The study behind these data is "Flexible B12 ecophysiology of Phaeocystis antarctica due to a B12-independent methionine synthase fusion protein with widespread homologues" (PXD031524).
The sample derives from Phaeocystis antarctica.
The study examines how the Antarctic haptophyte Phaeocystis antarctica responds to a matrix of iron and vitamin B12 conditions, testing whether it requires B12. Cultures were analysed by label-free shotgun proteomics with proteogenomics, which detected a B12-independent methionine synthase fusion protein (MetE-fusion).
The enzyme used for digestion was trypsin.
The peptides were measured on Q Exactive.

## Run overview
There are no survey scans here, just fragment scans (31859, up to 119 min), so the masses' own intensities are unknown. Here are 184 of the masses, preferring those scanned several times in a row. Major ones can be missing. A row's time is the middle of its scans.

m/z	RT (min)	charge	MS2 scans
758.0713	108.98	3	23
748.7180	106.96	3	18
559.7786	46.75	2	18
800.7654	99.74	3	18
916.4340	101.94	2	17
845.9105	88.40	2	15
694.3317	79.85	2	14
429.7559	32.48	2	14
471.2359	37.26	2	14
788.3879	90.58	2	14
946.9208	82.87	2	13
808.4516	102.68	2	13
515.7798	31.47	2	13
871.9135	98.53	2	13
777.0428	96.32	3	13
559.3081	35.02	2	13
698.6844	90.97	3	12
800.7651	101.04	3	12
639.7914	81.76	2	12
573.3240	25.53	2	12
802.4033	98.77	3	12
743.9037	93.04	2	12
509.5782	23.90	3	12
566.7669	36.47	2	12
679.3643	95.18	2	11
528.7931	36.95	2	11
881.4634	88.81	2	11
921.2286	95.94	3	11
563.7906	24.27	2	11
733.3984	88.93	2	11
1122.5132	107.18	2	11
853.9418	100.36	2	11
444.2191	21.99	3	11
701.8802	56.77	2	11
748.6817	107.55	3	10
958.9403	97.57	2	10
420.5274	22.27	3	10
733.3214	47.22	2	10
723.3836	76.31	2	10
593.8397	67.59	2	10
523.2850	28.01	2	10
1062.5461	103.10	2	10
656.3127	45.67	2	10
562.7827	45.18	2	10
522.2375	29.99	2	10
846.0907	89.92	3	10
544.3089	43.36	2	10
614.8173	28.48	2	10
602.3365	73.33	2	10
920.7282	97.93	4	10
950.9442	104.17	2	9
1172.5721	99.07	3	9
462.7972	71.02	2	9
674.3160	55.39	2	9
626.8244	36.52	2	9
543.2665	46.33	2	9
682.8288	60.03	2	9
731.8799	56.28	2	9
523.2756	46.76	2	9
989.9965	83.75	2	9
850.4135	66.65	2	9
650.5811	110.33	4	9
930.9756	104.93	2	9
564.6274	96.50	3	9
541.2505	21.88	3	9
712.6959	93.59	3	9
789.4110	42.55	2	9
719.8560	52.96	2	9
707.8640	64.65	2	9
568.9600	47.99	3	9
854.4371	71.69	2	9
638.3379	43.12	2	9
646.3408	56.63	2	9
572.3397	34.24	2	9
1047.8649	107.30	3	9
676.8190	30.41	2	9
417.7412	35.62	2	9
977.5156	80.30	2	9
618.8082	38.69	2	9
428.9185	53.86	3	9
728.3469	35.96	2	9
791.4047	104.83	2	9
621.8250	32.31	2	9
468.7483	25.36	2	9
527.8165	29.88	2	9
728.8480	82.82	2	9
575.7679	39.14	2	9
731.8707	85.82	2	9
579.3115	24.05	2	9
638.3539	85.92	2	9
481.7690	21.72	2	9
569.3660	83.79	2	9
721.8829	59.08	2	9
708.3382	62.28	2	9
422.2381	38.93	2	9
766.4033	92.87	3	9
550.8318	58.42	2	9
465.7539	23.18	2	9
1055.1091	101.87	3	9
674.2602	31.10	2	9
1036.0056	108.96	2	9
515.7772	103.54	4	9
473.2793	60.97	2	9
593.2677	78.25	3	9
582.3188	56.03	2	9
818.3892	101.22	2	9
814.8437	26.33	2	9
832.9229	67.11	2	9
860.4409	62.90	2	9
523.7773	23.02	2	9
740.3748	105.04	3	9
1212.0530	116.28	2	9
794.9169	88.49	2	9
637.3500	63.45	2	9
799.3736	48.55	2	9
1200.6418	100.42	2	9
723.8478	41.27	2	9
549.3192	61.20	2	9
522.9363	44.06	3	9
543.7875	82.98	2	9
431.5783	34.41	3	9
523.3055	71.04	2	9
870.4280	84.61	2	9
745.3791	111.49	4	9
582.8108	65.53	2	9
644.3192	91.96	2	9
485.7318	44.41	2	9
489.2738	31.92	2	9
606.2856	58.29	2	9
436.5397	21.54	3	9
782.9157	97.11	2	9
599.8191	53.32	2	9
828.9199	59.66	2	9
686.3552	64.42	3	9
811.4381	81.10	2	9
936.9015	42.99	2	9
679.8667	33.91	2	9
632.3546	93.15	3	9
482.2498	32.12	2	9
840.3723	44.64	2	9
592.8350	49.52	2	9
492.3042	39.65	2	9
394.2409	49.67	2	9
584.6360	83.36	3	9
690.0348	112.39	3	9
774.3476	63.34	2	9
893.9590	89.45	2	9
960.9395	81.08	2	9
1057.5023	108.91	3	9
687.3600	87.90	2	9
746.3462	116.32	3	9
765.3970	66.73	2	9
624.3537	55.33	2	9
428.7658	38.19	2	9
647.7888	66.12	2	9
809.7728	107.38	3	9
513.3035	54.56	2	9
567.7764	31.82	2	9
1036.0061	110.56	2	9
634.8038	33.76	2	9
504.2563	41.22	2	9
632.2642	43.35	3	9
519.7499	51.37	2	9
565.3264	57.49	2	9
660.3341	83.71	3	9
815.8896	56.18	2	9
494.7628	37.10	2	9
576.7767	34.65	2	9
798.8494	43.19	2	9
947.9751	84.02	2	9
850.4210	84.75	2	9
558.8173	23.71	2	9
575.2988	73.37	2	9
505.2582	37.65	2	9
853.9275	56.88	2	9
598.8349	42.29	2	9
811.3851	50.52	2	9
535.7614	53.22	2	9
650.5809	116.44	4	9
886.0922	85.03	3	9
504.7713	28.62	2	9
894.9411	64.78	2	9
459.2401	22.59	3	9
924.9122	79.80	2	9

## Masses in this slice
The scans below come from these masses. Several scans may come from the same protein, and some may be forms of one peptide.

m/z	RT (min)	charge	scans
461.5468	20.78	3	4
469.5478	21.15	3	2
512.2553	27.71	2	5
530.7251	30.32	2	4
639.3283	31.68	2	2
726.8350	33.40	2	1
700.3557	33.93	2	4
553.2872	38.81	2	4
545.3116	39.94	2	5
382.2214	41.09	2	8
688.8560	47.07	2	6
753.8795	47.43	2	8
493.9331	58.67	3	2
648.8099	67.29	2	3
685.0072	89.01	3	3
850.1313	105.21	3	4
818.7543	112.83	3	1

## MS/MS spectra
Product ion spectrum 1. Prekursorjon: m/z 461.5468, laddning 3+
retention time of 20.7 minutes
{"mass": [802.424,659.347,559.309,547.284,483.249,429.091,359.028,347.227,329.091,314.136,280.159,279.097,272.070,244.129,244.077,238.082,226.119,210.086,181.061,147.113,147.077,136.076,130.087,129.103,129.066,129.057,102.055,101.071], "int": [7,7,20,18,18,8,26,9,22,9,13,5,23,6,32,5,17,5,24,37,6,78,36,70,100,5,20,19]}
Peak assignments:
147.113: y(1) +K
347.227: y(3) +TV
559.309: y(5) +PD
280.159: y(5)^2
802.424: y(7) +DK
483.249: y(8)^2 +Y
547.284: y(10)^2 +GA
129.103: y(1)-18
130.087: y(1)-17
272.070: b(2)-18
329.091: b(3)-18
102.055: a(1)
101.071: internal-GA-28
129.066: internal-GA
244.129: internal-DK
279.097: internal-YD
314.136: internal-PDT
136.076: imm(Y)
First choice: EC[Carbamidomethyl]GAYDKPDTVK
Probability: 0.99
Protein: 40S ribosomal protein S15 (PANT1444_LOCUS14002, A0A7S0HRP4)

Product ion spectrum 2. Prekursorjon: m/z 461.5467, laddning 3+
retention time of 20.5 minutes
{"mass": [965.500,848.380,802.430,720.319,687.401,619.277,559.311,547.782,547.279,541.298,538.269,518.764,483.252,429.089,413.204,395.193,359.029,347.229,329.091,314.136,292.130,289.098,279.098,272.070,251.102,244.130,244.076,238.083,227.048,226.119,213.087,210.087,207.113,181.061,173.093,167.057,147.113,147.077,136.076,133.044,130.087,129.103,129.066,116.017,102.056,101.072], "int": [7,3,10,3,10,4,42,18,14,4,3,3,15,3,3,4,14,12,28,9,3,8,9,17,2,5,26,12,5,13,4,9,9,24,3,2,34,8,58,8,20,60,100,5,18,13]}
The same precursor as scan 1 and at about the same time. The peaks in common include scan 1's y(1), y(3), y(5), y(7), y(8)^2 and y(10)^2.
Peak assignments:
147.113: y(1) +K
347.229: y(3) +TV
559.311: y(5) +PD
687.401: y(6) +K
802.430: y(7) +D
965.500: y(8) +Y
483.252: y(8)^2
518.764: y(9)^2 +A
547.279: y(10)^2 +G
129.103: y(1)-18
130.087: y(1)-17
541.298: y(5)-18
538.269: y(10)-18^2
272.070: b(2)-18
329.091: b(3)-18
102.056: a(1)
101.072: internal-GA-28
129.066: internal-GA
213.087: internal-PD
244.130: internal-DK
251.102: internal-YD-28
279.098: internal-YD
289.098: internal-C[Carbamidomethyl]GA
292.130: internal-GAY
314.136: internal-PDT
413.204: internal-PDTV
133.044: imm(C(cam))
136.076: imm(Y)
547.782: y(10)^2+i
First choice: EC[Carbamidomethyl]GAYDKPDTVK
Probability: 0.99
Protein: 40S ribosomal protein S15 (PANT1444_LOCUS14002, A0A7S0HRP4)

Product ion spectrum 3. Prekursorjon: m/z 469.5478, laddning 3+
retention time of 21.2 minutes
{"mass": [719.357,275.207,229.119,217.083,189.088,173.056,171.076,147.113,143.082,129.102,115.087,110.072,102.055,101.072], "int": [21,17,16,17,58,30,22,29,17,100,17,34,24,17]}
Peak assignments:
147.113: y(1) +K
275.207: y(2) +K
719.357: y(6)
217.083: b(2) +TD
129.102: y(1)-18
189.088: a(2)
102.055: imm(E)
First choice: TDGDGEIDEAEKK
Probability: 0.90
Protein: Zinc transporter (PANT1444_LOCUS8299, A0A7S0HIH8)

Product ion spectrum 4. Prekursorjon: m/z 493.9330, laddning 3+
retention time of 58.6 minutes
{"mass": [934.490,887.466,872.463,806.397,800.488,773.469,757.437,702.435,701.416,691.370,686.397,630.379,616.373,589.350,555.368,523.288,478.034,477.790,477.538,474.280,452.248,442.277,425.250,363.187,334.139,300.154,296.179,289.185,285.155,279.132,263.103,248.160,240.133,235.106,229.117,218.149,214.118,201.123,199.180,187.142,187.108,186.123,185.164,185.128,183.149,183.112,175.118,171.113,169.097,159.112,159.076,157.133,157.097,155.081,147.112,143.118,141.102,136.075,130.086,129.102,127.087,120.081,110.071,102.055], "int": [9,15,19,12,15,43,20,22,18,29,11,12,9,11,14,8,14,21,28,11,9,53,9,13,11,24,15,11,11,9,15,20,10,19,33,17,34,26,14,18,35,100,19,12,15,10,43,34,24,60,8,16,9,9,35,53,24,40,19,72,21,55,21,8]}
Peak assignments:
147.112: y(1) +K
218.149: y(2) +A
289.185: y(3) +A
452.248: y(4) +Y
523.288: y(5) +A
691.370: y(7) +PA
806.397: y(8) +D
934.490: y(9) +K
171.113: b(2) +VA
129.102: y(1)-18
130.086: y(1)-17
201.123: y(2)-17
143.118: a(2)
240.133: internal-PAA
334.139: internal-ADF
120.081: imm(F)
136.075: imm(Y)
First choice: VADFIKDPAAYAAK
Probability: 0.99
Protein: 60S acidic ribosomal protein P0 (PANT1444_LOCUS3952, A0A7S0E6J0)
Likely interfering peptide: NVAILLDTK, 2+, precursor 493.80. Ions: b(2) 214.118, y(2) 248.160, b(3) 285.155, y(3) 363.187, y(5) 589.350, y(6) 702.435, y(7) 773.469

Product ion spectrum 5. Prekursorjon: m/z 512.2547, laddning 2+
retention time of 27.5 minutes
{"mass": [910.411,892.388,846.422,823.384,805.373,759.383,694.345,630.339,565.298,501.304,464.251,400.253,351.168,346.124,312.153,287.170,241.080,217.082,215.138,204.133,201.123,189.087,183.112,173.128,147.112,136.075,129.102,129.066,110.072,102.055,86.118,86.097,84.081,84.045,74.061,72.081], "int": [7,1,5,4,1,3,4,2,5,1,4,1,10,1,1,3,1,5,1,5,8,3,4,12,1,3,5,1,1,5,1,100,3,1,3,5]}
Peak assignments:
147.112: y(1) +K
204.133: y(2) +G
351.168: y(3) +M[Oxidation]
464.251: y(4) +L
565.298: y(5) +T
694.345: y(6) +E
823.384: y(7) +E
910.411: y(8) +S
201.123: b(2) +IS
129.102: y(1)-18
287.170: y(3)-64
400.253: y(4)-64
501.304: y(5)-64
630.339: y(6)-64
759.383: y(7)-64
805.373: y(7)-18
846.422: y(8)-64
183.112: b(2)-18
312.153: b(3)-18
173.128: a(2)
189.087: internal-SE-28
215.138: internal-TL
217.082: internal-SE
346.124: internal-SEE
74.061: imm(T)
84.045: imm(E-18)
84.081: imm(K-17)
86.097: imm(L/I)
102.055: imm(E)
First choice: ISEETLM[Oxidation]GK
Probability: 0.99
Protein: 60S acidic ribosomal protein P0 (PANT1444_LOCUS3952, A0A7S0E6J0)

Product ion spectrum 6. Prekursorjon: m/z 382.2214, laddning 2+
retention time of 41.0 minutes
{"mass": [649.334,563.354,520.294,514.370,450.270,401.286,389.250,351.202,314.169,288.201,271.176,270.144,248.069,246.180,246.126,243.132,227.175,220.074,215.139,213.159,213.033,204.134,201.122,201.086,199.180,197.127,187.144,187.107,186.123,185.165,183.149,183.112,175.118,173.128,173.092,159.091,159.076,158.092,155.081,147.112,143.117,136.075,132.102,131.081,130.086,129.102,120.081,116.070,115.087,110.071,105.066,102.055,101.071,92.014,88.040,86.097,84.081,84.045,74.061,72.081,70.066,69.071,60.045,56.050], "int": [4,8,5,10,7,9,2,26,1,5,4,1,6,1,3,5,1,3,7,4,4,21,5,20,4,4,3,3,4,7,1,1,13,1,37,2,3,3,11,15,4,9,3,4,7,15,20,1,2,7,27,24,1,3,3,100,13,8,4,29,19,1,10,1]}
Peak assignments:
147.112: y(1) +K
204.134: y(2) +G
351.202: y(3) +F
450.270: y(4) +V
563.354: y(5) +L
201.086: b(2) +AE
314.169: b(3) +L
129.102: y(1)-18
130.086: y(1)-17
186.123: y(2)-18
187.107: y(2)-17
173.092: a(2)
185.165: internal-LV-28
213.159: internal-LV
215.139: internal-EL-28
243.132: internal-EL
72.081: imm(V)
84.045: imm(E-18)
84.081: imm(K-17)
86.097: imm(L/I)
102.055: imm(E)
120.081: imm(F)
First choice: AELVFGK
Probability: 0.99
Protein: 60S acidic ribosomal protein P0 (PANT1444_LOCUS3952, A0A7S0E6J0)

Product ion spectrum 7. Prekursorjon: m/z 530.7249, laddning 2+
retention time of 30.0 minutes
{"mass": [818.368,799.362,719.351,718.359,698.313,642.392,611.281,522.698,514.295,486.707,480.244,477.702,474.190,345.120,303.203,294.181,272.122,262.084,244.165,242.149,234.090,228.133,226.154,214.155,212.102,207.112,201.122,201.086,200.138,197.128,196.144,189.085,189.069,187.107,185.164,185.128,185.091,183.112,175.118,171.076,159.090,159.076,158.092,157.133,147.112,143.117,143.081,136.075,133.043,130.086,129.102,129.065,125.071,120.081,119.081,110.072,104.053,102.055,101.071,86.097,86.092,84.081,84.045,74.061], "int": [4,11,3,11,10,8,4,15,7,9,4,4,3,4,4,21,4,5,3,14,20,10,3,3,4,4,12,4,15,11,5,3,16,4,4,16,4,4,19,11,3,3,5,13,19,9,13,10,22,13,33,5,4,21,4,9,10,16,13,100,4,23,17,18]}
Peak assignments:
147.112: y(1) +K
294.181: y(2) +F
480.244: y(4) +GE
611.281: y(5) +M
698.313: y(6) +S
799.362: y(7) +T
262.084: b(2) +C[Carbamidomethyl]T
129.102: y(1)-18
130.086: y(1)-17
345.120: b(3)-18
133.043: a(1)
234.090: a(2)
74.061: imm(T)
84.045: imm(E-18)
84.081: imm(K-17)
102.055: imm(E)
104.053: imm(M)
120.081: imm(F)
First choice: C[Carbamidomethyl]TTSMGEFK
Probability: 0.99
Protein: Peptidyl-prolyl cis-trans isomerase (PANT1444_LOCUS16962, A0A6T7TC19)

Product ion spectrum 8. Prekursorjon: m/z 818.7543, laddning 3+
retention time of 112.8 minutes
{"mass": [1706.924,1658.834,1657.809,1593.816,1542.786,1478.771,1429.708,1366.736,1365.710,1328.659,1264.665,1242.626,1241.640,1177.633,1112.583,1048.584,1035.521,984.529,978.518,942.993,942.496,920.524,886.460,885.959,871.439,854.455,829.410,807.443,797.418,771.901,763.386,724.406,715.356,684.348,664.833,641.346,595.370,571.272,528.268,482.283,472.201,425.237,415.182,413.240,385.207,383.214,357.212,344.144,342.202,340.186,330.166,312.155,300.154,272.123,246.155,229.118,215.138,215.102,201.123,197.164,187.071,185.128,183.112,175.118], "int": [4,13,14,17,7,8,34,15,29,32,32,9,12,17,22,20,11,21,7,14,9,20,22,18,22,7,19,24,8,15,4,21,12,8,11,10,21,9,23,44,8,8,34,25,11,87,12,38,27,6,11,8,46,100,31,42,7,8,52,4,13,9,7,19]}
Peak assignments:
175.118: y(1) +R
246.155: y(2) +A
383.214: y(3) +H
482.283: y(4) +V
595.370: y(5) +L
724.406: y(6) +E
871.439: y(7) +M[Oxidation]
984.529: y(8) +L
1112.583: y(9) +Q
1241.640: y(10) +E
1328.659: y(11) +S
664.833: y(11)^2
1429.708: y(12) +T
715.356: y(12)^2
1542.786: y(13) +L
771.901: y(13)^2
1657.809: y(14) +D
829.410: y(14)^2
885.959: y(15)^2 +L
942.496: y(16)^2 +L
1035.521: y(18)^2 +DA
272.123: b(3) +GVD
385.207: b(4) +L
571.272: b(6) +DA
684.348: b(7) +L
807.443: y(7)-64
920.524: y(8)-64
1048.584: y(9)-64
1177.633: y(10)-64
1264.665: y(11)-64
1365.710: y(12)-64
763.386: y(13)-17^2
1593.816: y(14)-64
797.418: y(14)-64^2
357.212: a(4)
185.128: internal-AL
187.071: internal-DA
201.123: internal-DL-28
215.102: internal-VD
215.138: internal-LT
229.118: internal-DL
300.154: internal-LDA
312.155: internal-DLT-18
330.166: internal-DLT
342.202: internal-LLD
344.144: internal-DLD
413.240: internal-LDAL
415.182: internal-DLDA
886.460: y(15)^2+i
942.993: y(16)^2+i
First choice: GVDLDALLDLTSEQLM[Oxidation]ELVHAR
Probability: 0.99
Protein: 40S ribosomal protein S15 (PANT1444_LOCUS14002, A0A7S0HRP4)

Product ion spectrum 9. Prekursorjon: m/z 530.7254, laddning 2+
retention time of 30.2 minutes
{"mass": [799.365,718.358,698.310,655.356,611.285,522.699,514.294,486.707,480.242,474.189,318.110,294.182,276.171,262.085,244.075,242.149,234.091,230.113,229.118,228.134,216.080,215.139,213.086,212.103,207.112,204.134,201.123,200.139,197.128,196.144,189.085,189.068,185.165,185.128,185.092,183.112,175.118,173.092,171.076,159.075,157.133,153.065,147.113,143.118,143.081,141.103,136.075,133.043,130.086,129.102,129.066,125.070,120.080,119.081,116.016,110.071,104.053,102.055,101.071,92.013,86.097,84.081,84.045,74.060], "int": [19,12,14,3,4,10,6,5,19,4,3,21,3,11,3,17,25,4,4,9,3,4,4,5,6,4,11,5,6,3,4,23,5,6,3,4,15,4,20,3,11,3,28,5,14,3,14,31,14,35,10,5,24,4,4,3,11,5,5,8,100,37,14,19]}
The same precursor as scan 7 and at about the same time. The peaks in common include scan 7's b(2), y(1), y(2), y(4), y(5), y(6) and y(7).
Peak assignments:
147.113: y(1) +K
294.182: y(2) +F
480.242: y(4) +GE
611.285: y(5) +M
698.310: y(6) +S
799.365: y(7) +T
262.085: b(2) +C[Carbamidomethyl]T
129.102: y(1)-18
130.086: y(1)-17
276.171: y(2)-18
244.075: b(2)-18
133.043: a(1)
234.091: a(2)
318.110: internal-MGE
74.060: imm(T)
84.045: imm(E-18)
84.081: imm(K-17)
102.055: imm(E)
104.053: imm(M)
120.080: imm(F)
First choice: C[Carbamidomethyl]TTSMGEFK
Probability: 0.99
Protein: Peptidyl-prolyl cis-trans isomerase (PANT1444_LOCUS16962, A0A6T7TC19)

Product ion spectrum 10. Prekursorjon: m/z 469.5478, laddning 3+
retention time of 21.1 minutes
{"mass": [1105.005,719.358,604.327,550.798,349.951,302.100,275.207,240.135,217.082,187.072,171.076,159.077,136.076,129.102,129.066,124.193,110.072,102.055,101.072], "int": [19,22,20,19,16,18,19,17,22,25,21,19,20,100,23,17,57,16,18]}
The same precursor as scan 3 and at about the same time. Recurring here: that scan's b(2), y(2) and y(6).
Peak assignments:
275.207: y(2) +KK
604.327: y(5) +EAE
719.358: y(6) +D
217.082: b(2) +TD
129.102: y(1)-18
102.055: imm(E)
First choice: TDGDGEIDEAEKK
Probability: 0.90
Protein: Zinc transporter (PANT1444_LOCUS8299, A0A7S0HIH8)

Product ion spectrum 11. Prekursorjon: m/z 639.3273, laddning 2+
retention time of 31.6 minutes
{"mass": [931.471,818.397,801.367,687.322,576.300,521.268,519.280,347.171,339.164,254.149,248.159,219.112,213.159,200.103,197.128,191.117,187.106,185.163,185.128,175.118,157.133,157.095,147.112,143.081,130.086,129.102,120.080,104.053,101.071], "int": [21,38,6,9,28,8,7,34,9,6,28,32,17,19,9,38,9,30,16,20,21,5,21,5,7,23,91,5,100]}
Peak assignments:
147.112: y(1) +K
248.159: y(2) +T
519.280: y(5) +GDV
576.300: y(6) +G
818.397: y(8) +NQ
219.112: b(2) +FA
347.171: b(3) +Q
129.102: y(1)-18
130.086: y(1)-17
687.322: y(7)-17
801.367: y(8)-17
521.268: y(10)-18^2
191.117: a(2)
200.103: internal-AQ
101.071: imm(Q)
120.080: imm(F)
First choice: FAQLNQGGDVTK
Probability: 0.99
Protein: C-CAP/cofactor C-like domain-containing protein (PANT1444_LOCUS18842, A0A7S0I044)

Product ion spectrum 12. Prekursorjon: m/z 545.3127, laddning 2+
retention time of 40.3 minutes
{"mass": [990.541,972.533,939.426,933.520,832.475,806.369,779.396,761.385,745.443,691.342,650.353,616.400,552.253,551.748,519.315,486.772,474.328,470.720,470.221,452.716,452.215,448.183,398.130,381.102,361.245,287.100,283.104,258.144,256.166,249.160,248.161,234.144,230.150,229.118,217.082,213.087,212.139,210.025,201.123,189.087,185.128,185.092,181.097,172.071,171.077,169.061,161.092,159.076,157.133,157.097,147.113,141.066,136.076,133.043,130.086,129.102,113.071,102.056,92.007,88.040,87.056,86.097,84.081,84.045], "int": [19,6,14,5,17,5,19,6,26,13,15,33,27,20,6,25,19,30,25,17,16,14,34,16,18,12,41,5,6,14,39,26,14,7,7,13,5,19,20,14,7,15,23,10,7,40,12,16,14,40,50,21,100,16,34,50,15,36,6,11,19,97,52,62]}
Peak assignments:
147.113: y(1) +K
248.161: y(2) +T
361.245: y(3) +L
474.328: y(4) +L
616.400: y(6) +AA
745.443: y(7) +E
832.475: y(8) +S
933.520: y(9) +T
990.541: y(10) +G
157.097: b(2) +VG
258.144: b(3) +T
130.086: y(1)-17
972.533: y(10)-18
486.772: y(10)-18^2
129.102: a(2)
230.150: a(3)
256.166: internal-AAL
84.045: imm(E-18)
84.081: imm(K-17)
86.097: imm(L/I)
102.056: imm(E)
First choice: VGTSEAALLTK
Probability: 0.99
Protein: 60S acidic ribosomal protein P0 (PANT1444_LOCUS3952, A0A7S0E6J0)

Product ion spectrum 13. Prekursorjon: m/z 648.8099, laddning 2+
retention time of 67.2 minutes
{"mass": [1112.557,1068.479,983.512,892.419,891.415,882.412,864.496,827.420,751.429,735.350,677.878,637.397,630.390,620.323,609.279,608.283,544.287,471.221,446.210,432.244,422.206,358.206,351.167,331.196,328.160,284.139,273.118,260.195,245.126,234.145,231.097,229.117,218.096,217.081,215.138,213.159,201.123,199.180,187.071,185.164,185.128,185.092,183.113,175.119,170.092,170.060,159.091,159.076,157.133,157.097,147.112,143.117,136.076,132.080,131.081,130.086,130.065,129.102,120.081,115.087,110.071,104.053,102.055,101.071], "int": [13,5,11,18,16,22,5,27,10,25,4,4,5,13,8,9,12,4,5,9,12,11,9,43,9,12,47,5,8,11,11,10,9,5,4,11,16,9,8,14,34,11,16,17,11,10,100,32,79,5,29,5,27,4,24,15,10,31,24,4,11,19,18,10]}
Peak assignments:
147.112: y(1) +K
234.145: y(2) +S
331.196: y(3) +P
432.244: y(4) +T
620.323: y(6) +TS
735.350: y(7) +D
882.412: y(8) +F
229.117: b(2) +LD
129.102: y(1)-18
130.086: y(1)-17
201.123: a(2)
120.081: imm(F)
159.091: imm(W)
First choice: LDWFDTSTPSK
Probability: 0.99
Protein: Peptidyl-prolyl cis-trans isomerase (PANT1444_LOCUS16962, A0A6T7TC19)

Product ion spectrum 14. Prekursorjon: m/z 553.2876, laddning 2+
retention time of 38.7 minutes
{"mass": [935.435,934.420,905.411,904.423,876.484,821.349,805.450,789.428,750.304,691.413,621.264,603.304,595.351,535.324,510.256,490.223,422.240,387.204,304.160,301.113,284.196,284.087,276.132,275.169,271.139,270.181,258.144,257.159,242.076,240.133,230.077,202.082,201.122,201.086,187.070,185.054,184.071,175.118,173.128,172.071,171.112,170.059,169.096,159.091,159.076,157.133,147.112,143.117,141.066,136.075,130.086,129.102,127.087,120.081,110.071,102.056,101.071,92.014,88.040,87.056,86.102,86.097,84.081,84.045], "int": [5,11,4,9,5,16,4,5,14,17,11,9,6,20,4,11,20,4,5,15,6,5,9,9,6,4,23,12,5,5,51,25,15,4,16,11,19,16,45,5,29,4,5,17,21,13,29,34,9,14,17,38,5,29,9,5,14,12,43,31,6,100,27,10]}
Peak assignments:
147.112: y(1) +K
275.169: y(2) +Q
422.240: y(3) +F
535.324: y(4) +L
691.413: y(6) +GV
805.450: y(7) +N
876.484: y(8) +A
230.077: b(2) +ND
301.113: b(3) +A
129.102: y(1)-18
130.086: y(1)-17
257.159: y(2)-18
258.144: y(2)-17
284.087: b(3)-17
87.056: a(1)
202.082: a(2)
270.181: internal-GVL
271.139: internal-NGV
84.045: imm(Q-17)
84.081: imm(K-17)
86.097: imm(L/I)
88.040: imm(D)
101.071: imm(Q)
120.081: imm(F)
First choice: NDANGVLFQK
Probability: 0.99
Protein: Glycerol-3-phosphate dehydrogenase [NAD(+)] (PANT1444_LOCUS19592, A0A7S0I2A4)
Likely interfering peptide: AVLAEMGEER, 2+, precursor 552.77. Ions: b(2) 171.112, y(1) 175.118, b(3) 284.196, y(2) 304.160, y(4) 490.223, y(5) 621.264, y(6) 750.304

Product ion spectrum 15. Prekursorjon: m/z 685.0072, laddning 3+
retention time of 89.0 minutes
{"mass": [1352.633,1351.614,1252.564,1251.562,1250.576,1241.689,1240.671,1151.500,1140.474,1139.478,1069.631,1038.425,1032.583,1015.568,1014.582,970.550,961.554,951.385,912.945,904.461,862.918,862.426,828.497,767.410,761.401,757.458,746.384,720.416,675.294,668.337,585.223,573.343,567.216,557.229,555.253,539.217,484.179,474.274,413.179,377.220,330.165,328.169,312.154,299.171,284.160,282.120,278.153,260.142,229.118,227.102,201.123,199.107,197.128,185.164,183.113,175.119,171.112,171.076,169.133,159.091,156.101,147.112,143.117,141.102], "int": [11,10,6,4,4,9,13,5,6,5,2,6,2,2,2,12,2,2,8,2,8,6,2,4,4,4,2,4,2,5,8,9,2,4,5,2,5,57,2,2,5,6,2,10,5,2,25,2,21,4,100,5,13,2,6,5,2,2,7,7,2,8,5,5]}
Peak assignments:
147.112: y(1) +K
278.153: y(2) +M
377.220: y(3) +V
474.274: y(4) +P
573.343: y(5) +V
757.458: y(7) +AI
828.497: y(8) +A
1014.582: y(9) +W
1240.671: y(11) +PE
761.401: y(14)^2 +GSH
862.426: y(16)^2 +SD
912.945: y(17)^2 +T
229.118: b(2) +DL
330.165: b(3) +T
260.142: y(2)-18
312.154: b(3)-18
675.294: b(13)-18^2
201.123: a(2)
169.133: internal-VP-28
197.128: internal-VP
199.107: internal-PE-28
227.102: internal-PE
282.120: internal-GSH
328.169: internal-PVM
413.179: internal-PEW
555.253: internal-PEWAA
668.337: internal-PEWAAI
159.091: imm(W)
First choice: DLTSDGSHPEWAAIVPVMK
Probability: 0.99
Protein: 60S acidic ribosomal protein P0 (PANT1444_LOCUS3952, A0A7S0E6J0)

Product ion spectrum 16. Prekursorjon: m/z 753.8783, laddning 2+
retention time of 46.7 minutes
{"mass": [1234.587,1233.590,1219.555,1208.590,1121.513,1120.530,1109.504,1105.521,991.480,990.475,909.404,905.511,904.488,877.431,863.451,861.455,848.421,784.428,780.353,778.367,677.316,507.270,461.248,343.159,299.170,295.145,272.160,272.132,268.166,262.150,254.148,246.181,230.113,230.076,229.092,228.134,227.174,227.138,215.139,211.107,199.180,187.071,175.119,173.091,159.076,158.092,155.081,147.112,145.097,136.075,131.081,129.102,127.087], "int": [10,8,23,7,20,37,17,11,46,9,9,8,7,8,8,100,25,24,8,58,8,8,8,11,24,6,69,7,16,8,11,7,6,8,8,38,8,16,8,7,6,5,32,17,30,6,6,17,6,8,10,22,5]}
Peak assignments:
175.119: y(1) +R
507.270: y(4) +FAN
780.353: y(7) +GTD
909.404: y(8) +E
1208.590: y(11) +VTV
228.134: b(2) +VQ
299.170: b(3) +A
784.428: b(8)
158.092: y(1)-17
272.132: y(2)-17
211.107: b(2)-17
254.148: internal-AVT-18
272.160: internal-AVT
First choice: VQAVTVEGTDFANR
Probability: 0.99
Protein: Uncharacterized protein (PANT1444_LOCUS19602, A0A6T7TWZ9)

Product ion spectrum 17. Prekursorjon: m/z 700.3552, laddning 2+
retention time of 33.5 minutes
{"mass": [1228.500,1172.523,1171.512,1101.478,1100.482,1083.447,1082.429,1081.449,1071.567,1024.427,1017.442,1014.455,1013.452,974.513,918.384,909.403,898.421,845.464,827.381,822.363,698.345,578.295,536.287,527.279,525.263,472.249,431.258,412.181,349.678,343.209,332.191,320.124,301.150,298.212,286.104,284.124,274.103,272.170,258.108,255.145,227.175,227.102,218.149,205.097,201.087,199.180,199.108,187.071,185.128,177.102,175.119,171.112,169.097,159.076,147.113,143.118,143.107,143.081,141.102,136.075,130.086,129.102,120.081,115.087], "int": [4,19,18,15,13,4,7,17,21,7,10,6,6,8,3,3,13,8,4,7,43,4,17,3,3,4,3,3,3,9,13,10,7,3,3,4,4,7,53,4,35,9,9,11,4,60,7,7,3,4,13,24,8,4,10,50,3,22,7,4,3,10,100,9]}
Peak assignments: no assignments
First choice: not identified

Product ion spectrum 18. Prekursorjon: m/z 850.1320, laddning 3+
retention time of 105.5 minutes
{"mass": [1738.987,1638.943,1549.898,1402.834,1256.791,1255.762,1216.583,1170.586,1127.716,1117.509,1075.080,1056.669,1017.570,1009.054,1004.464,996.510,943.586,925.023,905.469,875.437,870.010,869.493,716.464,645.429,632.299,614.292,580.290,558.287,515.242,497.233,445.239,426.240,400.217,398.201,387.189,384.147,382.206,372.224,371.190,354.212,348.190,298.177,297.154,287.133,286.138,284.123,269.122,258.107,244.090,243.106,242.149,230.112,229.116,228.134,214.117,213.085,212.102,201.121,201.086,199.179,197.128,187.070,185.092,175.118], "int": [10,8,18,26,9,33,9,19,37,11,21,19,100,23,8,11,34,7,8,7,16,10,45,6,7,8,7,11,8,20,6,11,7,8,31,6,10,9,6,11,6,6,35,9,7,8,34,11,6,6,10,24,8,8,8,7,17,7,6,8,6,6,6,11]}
Peak assignments:
645.429: y(5)
716.464: y(6) +A
943.586: y(8) +NI
1056.669: y(9) +L
1127.716: y(10) +A
1255.762: y(11) +Q
1402.834: y(12) +F
1549.898: y(13) +F
869.493: y(15)^2 +TS
1017.570: y(18)^2 +PAQ
1075.080: y(19)^2 +D
230.112: b(3) +GAT
287.133: b(4) +G
400.217: b(5) +L
515.242: b(6) +D
1009.054: y(18)-17^2
212.102: b(3)-18
269.122: b(4)-18
382.206: b(5)-18
497.233: b(6)-18
372.224: a(5)
185.092: internal-DP-28
201.121: internal-LD-28
213.085: internal-DP
228.134: internal-LN
229.116: internal-LD
284.123: internal-DPA
286.138: internal-GLD
297.154: internal-PAQ
398.201: internal-PAQT
632.299: internal-PAQTSF
First choice: GATGLDPAQTSFFQALNIATK[Trimethyl]INK
Probability: 0.80
Runners-up: GATGLDPAQTSFFQALNIATKINK[Trimethyl] 0.05; other 0.15
These differ only in where the modification sits.
Protein: 60S acidic ribosomal protein P0 (PANT1444_LOCUS3952, A0A7S0E6J0)

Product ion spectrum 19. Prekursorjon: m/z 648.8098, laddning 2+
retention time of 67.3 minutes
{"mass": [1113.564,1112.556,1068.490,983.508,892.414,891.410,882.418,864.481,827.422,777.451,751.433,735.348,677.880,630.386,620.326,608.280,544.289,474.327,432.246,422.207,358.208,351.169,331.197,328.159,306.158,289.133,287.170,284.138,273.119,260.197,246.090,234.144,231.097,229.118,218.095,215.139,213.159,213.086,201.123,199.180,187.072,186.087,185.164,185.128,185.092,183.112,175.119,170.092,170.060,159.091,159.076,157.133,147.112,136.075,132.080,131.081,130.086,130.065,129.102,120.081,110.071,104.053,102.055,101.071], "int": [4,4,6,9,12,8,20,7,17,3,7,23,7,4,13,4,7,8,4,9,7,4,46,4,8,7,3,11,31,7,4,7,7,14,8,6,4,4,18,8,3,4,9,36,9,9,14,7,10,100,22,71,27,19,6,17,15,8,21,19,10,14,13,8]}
Same precursor as scan 13 and at about the same time. The peaks in common include scan 13's b(2), y(1), y(2), y(3), y(4), y(6), y(7) and y(8).
Peak assignments:
147.112: y(1) +K
234.144: y(2) +S
331.197: y(3) +P
432.246: y(4) +T
620.326: y(6) +TS
735.348: y(7) +D
882.418: y(8) +F
1068.490: y(9) +W
229.118: b(2) +LD
129.102: y(1)-18
130.086: y(1)-17
201.123: a(2)
120.081: imm(F)
159.091: imm(W)
First choice: LDWFDTSTPSK
Probability: 0.99
Protein: Peptidyl-prolyl cis-trans isomerase (PANT1444_LOCUS16962, A0A6T7TC19)

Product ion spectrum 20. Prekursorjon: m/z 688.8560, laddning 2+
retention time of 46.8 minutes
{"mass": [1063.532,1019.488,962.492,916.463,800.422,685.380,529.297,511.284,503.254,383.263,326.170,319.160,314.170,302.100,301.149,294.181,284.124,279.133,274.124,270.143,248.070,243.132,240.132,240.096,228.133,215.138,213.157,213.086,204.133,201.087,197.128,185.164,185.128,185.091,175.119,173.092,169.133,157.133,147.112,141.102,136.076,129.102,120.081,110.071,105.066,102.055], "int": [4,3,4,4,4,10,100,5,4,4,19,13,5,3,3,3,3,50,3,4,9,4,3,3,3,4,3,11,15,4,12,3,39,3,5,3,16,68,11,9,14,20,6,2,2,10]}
Peak assignments:
147.112: y(1) +K
204.133: y(2) +G
319.160: y(3) +D
529.297: y(5) +PL
685.380: y(7) +GV
962.492: y(9) +YN
1063.532: y(10) +T
185.128: b(2) +AI
314.170: b(3) +E
129.102: y(1)-18
301.149: y(3)-18
511.284: y(5)-18
157.133: a(2)
169.133: internal-VP-28
197.128: internal-VP
215.138: internal-IE-28
243.132: internal-IE
326.170: internal-PLD
102.055: imm(E)
136.076: imm(Y)
First choice: AIETYNGVPLDGK
Probability: 0.99
Protein: RRM domain-containing protein (PANT1444_LOCUS9762, A0A7S0EK12)

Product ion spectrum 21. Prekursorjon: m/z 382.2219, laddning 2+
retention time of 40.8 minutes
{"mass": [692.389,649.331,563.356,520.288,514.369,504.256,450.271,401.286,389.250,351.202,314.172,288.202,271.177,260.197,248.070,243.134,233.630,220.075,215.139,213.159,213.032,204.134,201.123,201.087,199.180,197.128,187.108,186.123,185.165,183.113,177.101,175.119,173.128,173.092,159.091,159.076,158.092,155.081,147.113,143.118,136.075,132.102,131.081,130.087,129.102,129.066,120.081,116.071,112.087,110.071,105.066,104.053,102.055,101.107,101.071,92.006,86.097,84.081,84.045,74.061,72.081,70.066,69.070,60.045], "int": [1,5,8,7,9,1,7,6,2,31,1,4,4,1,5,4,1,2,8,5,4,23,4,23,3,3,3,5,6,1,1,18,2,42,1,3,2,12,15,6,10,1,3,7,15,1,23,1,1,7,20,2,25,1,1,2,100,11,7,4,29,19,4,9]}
Same precursor as scan 6 and at about the same time. The peaks in common include scan 6's b(2), b(3), y(1), y(2), y(3), y(4) and y(5).
Peak assignments:
147.113: y(1) +K
204.134: y(2) +G
351.202: y(3) +F
450.271: y(4) +V
563.356: y(5) +L
201.087: b(2) +AE
314.172: b(3) +L
129.102: y(1)-18
130.087: y(1)-17
186.123: y(2)-18
187.108: y(2)-17
173.092: a(2)
185.165: internal-LV-28
213.159: internal-LV
215.139: internal-EL-28
243.134: internal-EL
72.081: imm(V)
84.045: imm(E-18)
84.081: imm(K-17)
86.097: imm(L/I)
101.107: imm(K)
102.055: imm(E)
120.081: imm(F)
First choice: AELVFGK
Probability: 0.99
Protein: 60S acidic ribosomal protein P0 (PANT1444_LOCUS3952, A0A7S0E6J0)

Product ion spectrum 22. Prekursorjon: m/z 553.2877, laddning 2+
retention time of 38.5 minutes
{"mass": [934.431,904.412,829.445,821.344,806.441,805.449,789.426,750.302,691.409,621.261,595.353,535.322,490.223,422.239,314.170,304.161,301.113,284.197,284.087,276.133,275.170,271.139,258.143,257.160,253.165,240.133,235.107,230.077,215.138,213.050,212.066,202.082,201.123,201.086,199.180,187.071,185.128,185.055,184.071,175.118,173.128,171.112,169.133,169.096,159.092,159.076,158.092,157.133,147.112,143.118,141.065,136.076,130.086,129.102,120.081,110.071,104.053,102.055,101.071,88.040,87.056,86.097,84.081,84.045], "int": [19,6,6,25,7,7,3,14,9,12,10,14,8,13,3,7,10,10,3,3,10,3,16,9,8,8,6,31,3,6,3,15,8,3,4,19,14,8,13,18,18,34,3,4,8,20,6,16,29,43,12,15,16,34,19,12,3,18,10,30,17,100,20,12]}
Same precursor as scan 14 and at about the same time. The peaks in common include scan 14's b(2), b(3), y(1), y(2), y(3), y(4), y(6) and y(7).
Peak assignments:
147.112: y(1) +K
275.170: y(2) +Q
422.239: y(3) +F
535.322: y(4) +L
691.409: y(6) +GV
805.449: y(7) +N
230.077: b(2) +ND
301.113: b(3) +A
129.102: y(1)-18
130.086: y(1)-17
257.160: y(2)-18
258.143: y(2)-17
212.066: b(2)-18
213.050: b(2)-17
284.087: b(3)-17
87.056: a(1)
202.082: a(2)
271.139: internal-NGV
84.045: imm(Q-17)
84.081: imm(K-17)
86.097: imm(L/I)
88.040: imm(D)
101.071: imm(Q)
120.081: imm(F)
First choice: NDANGVLFQK
Probability: 0.99
Protein: Glycerol-3-phosphate dehydrogenase [NAD(+)] (PANT1444_LOCUS19592, A0A7S0I2A4)
Likely interfering peptide: AVLAEMGEER, 2+, precursor 552.77. Ions: b(2) 171.112, y(1) 175.118, b(3) 284.197, y(2) 304.161, y(4) 490.223, y(5) 621.261, y(6) 750.302, y(7) 821.344, y(8) 934.431

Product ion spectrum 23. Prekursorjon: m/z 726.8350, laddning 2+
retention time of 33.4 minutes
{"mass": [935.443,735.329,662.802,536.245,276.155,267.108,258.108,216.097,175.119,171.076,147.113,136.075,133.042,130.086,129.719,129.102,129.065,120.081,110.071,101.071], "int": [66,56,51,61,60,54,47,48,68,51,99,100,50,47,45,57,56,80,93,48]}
Peak assignments:
147.113: y(1) +K
276.155: y(2) +E
536.245: y(4) +ME
735.329: y(6) +AQ
935.443: y(8) +SL
662.802: y(12)^2
129.065: b(2) +GA
216.097: b(3) +S
129.102: y(1)-18
130.086: y(1)-17
101.071: a(2)
First choice: GASTSNSLAQMEEK
Probability: 0.99
Protein: Uncharacterized protein (PANT1444_LOCUS11001, A0A7S0HQF5)

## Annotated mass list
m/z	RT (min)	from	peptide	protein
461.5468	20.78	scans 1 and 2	EC[Carbamidomethyl]GAYDKPDTVK	40S ribosomal protein S15 (A0A7S0HRP4)
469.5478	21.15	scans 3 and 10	TDGDGEIDEAEKK	Zinc transporter (A0A7S0HIH8)
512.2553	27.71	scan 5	ISEETLM[Oxidation]GK	60S acidic ribosomal protein P0 (A0A7S0E6J0)
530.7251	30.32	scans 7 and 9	C[Carbamidomethyl]TTSMGEFK	Peptidyl-prolyl cis-trans isomerase (A0A6T7TC19)
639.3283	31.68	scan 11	FAQLNQGGDVTK	C-CAP/cofactor C-like domain-containing protein (A0A7S0I044)
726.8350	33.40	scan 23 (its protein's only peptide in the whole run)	GASTSNSLAQMEEK	Uncharacterized protein (A0A7S0HQF5) (rests on one peptide)
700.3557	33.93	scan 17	not assigned	-
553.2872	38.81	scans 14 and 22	NDANGVLFQK	Glycerol-3-phosphate dehydrogenase [NAD(+)] (A0A7S0I2A4)
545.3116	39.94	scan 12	VGTSEAALLTK	60S acidic ribosomal protein P0 (A0A7S0E6J0)
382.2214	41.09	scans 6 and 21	AELVFGK	60S acidic ribosomal protein P0 (A0A7S0E6J0)
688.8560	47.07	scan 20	AIETYNGVPLDGK	RRM domain-containing protein (A0A7S0EK12)
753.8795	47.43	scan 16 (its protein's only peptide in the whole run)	VQAVTVEGTDFANR	Uncharacterized protein (A0A6T7TWZ9) (rests on one peptide)
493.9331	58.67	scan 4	VADFIKDPAAYAAK	60S acidic ribosomal protein P0 (A0A7S0E6J0)
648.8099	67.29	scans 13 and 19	LDWFDTSTPSK	Peptidyl-prolyl cis-trans isomerase (A0A6T7TC19)
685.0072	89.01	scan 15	DLTSDGSHPEWAAIVPVMK	60S acidic ribosomal protein P0 (A0A7S0E6J0)
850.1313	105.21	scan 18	GATGLDPAQTSFFQALNIATK[Trimethyl]INK (site uncertain)	60S acidic ribosomal protein P0 (A0A7S0E6J0)
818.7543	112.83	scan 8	GVDLDALLDLTSEQLM[Oxidation]ELVHAR	40S ribosomal protein S15 (A0A7S0HRP4)

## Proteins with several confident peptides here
- Scans 1, 2 and 8: 2 peptides of 40S ribosomal protein S15 (PANT1444_LOCUS14002, A0A7S0HRP4). These scans cover residues 40-61 and 87-98 of its 166 residues.
- Scans 4, 5, 6, 12, 15, 18 and 21: 6 peptides of 60S acidic ribosomal protein P0 (PANT1444_LOCUS3952, A0A7S0E6J0). These scans cover residues 48-54, 64-82, 125-148, 166-176, 204-212 and 264-277 of its 298 residues.
- Scans 7, 9, 13 and 19: 2 peptides of Peptidyl-prolyl cis-trans isomerase (PANT1444_LOCUS16962, A0A6T7TC19). These scans cover residues 40-48 and 168-178 of its 218 residues.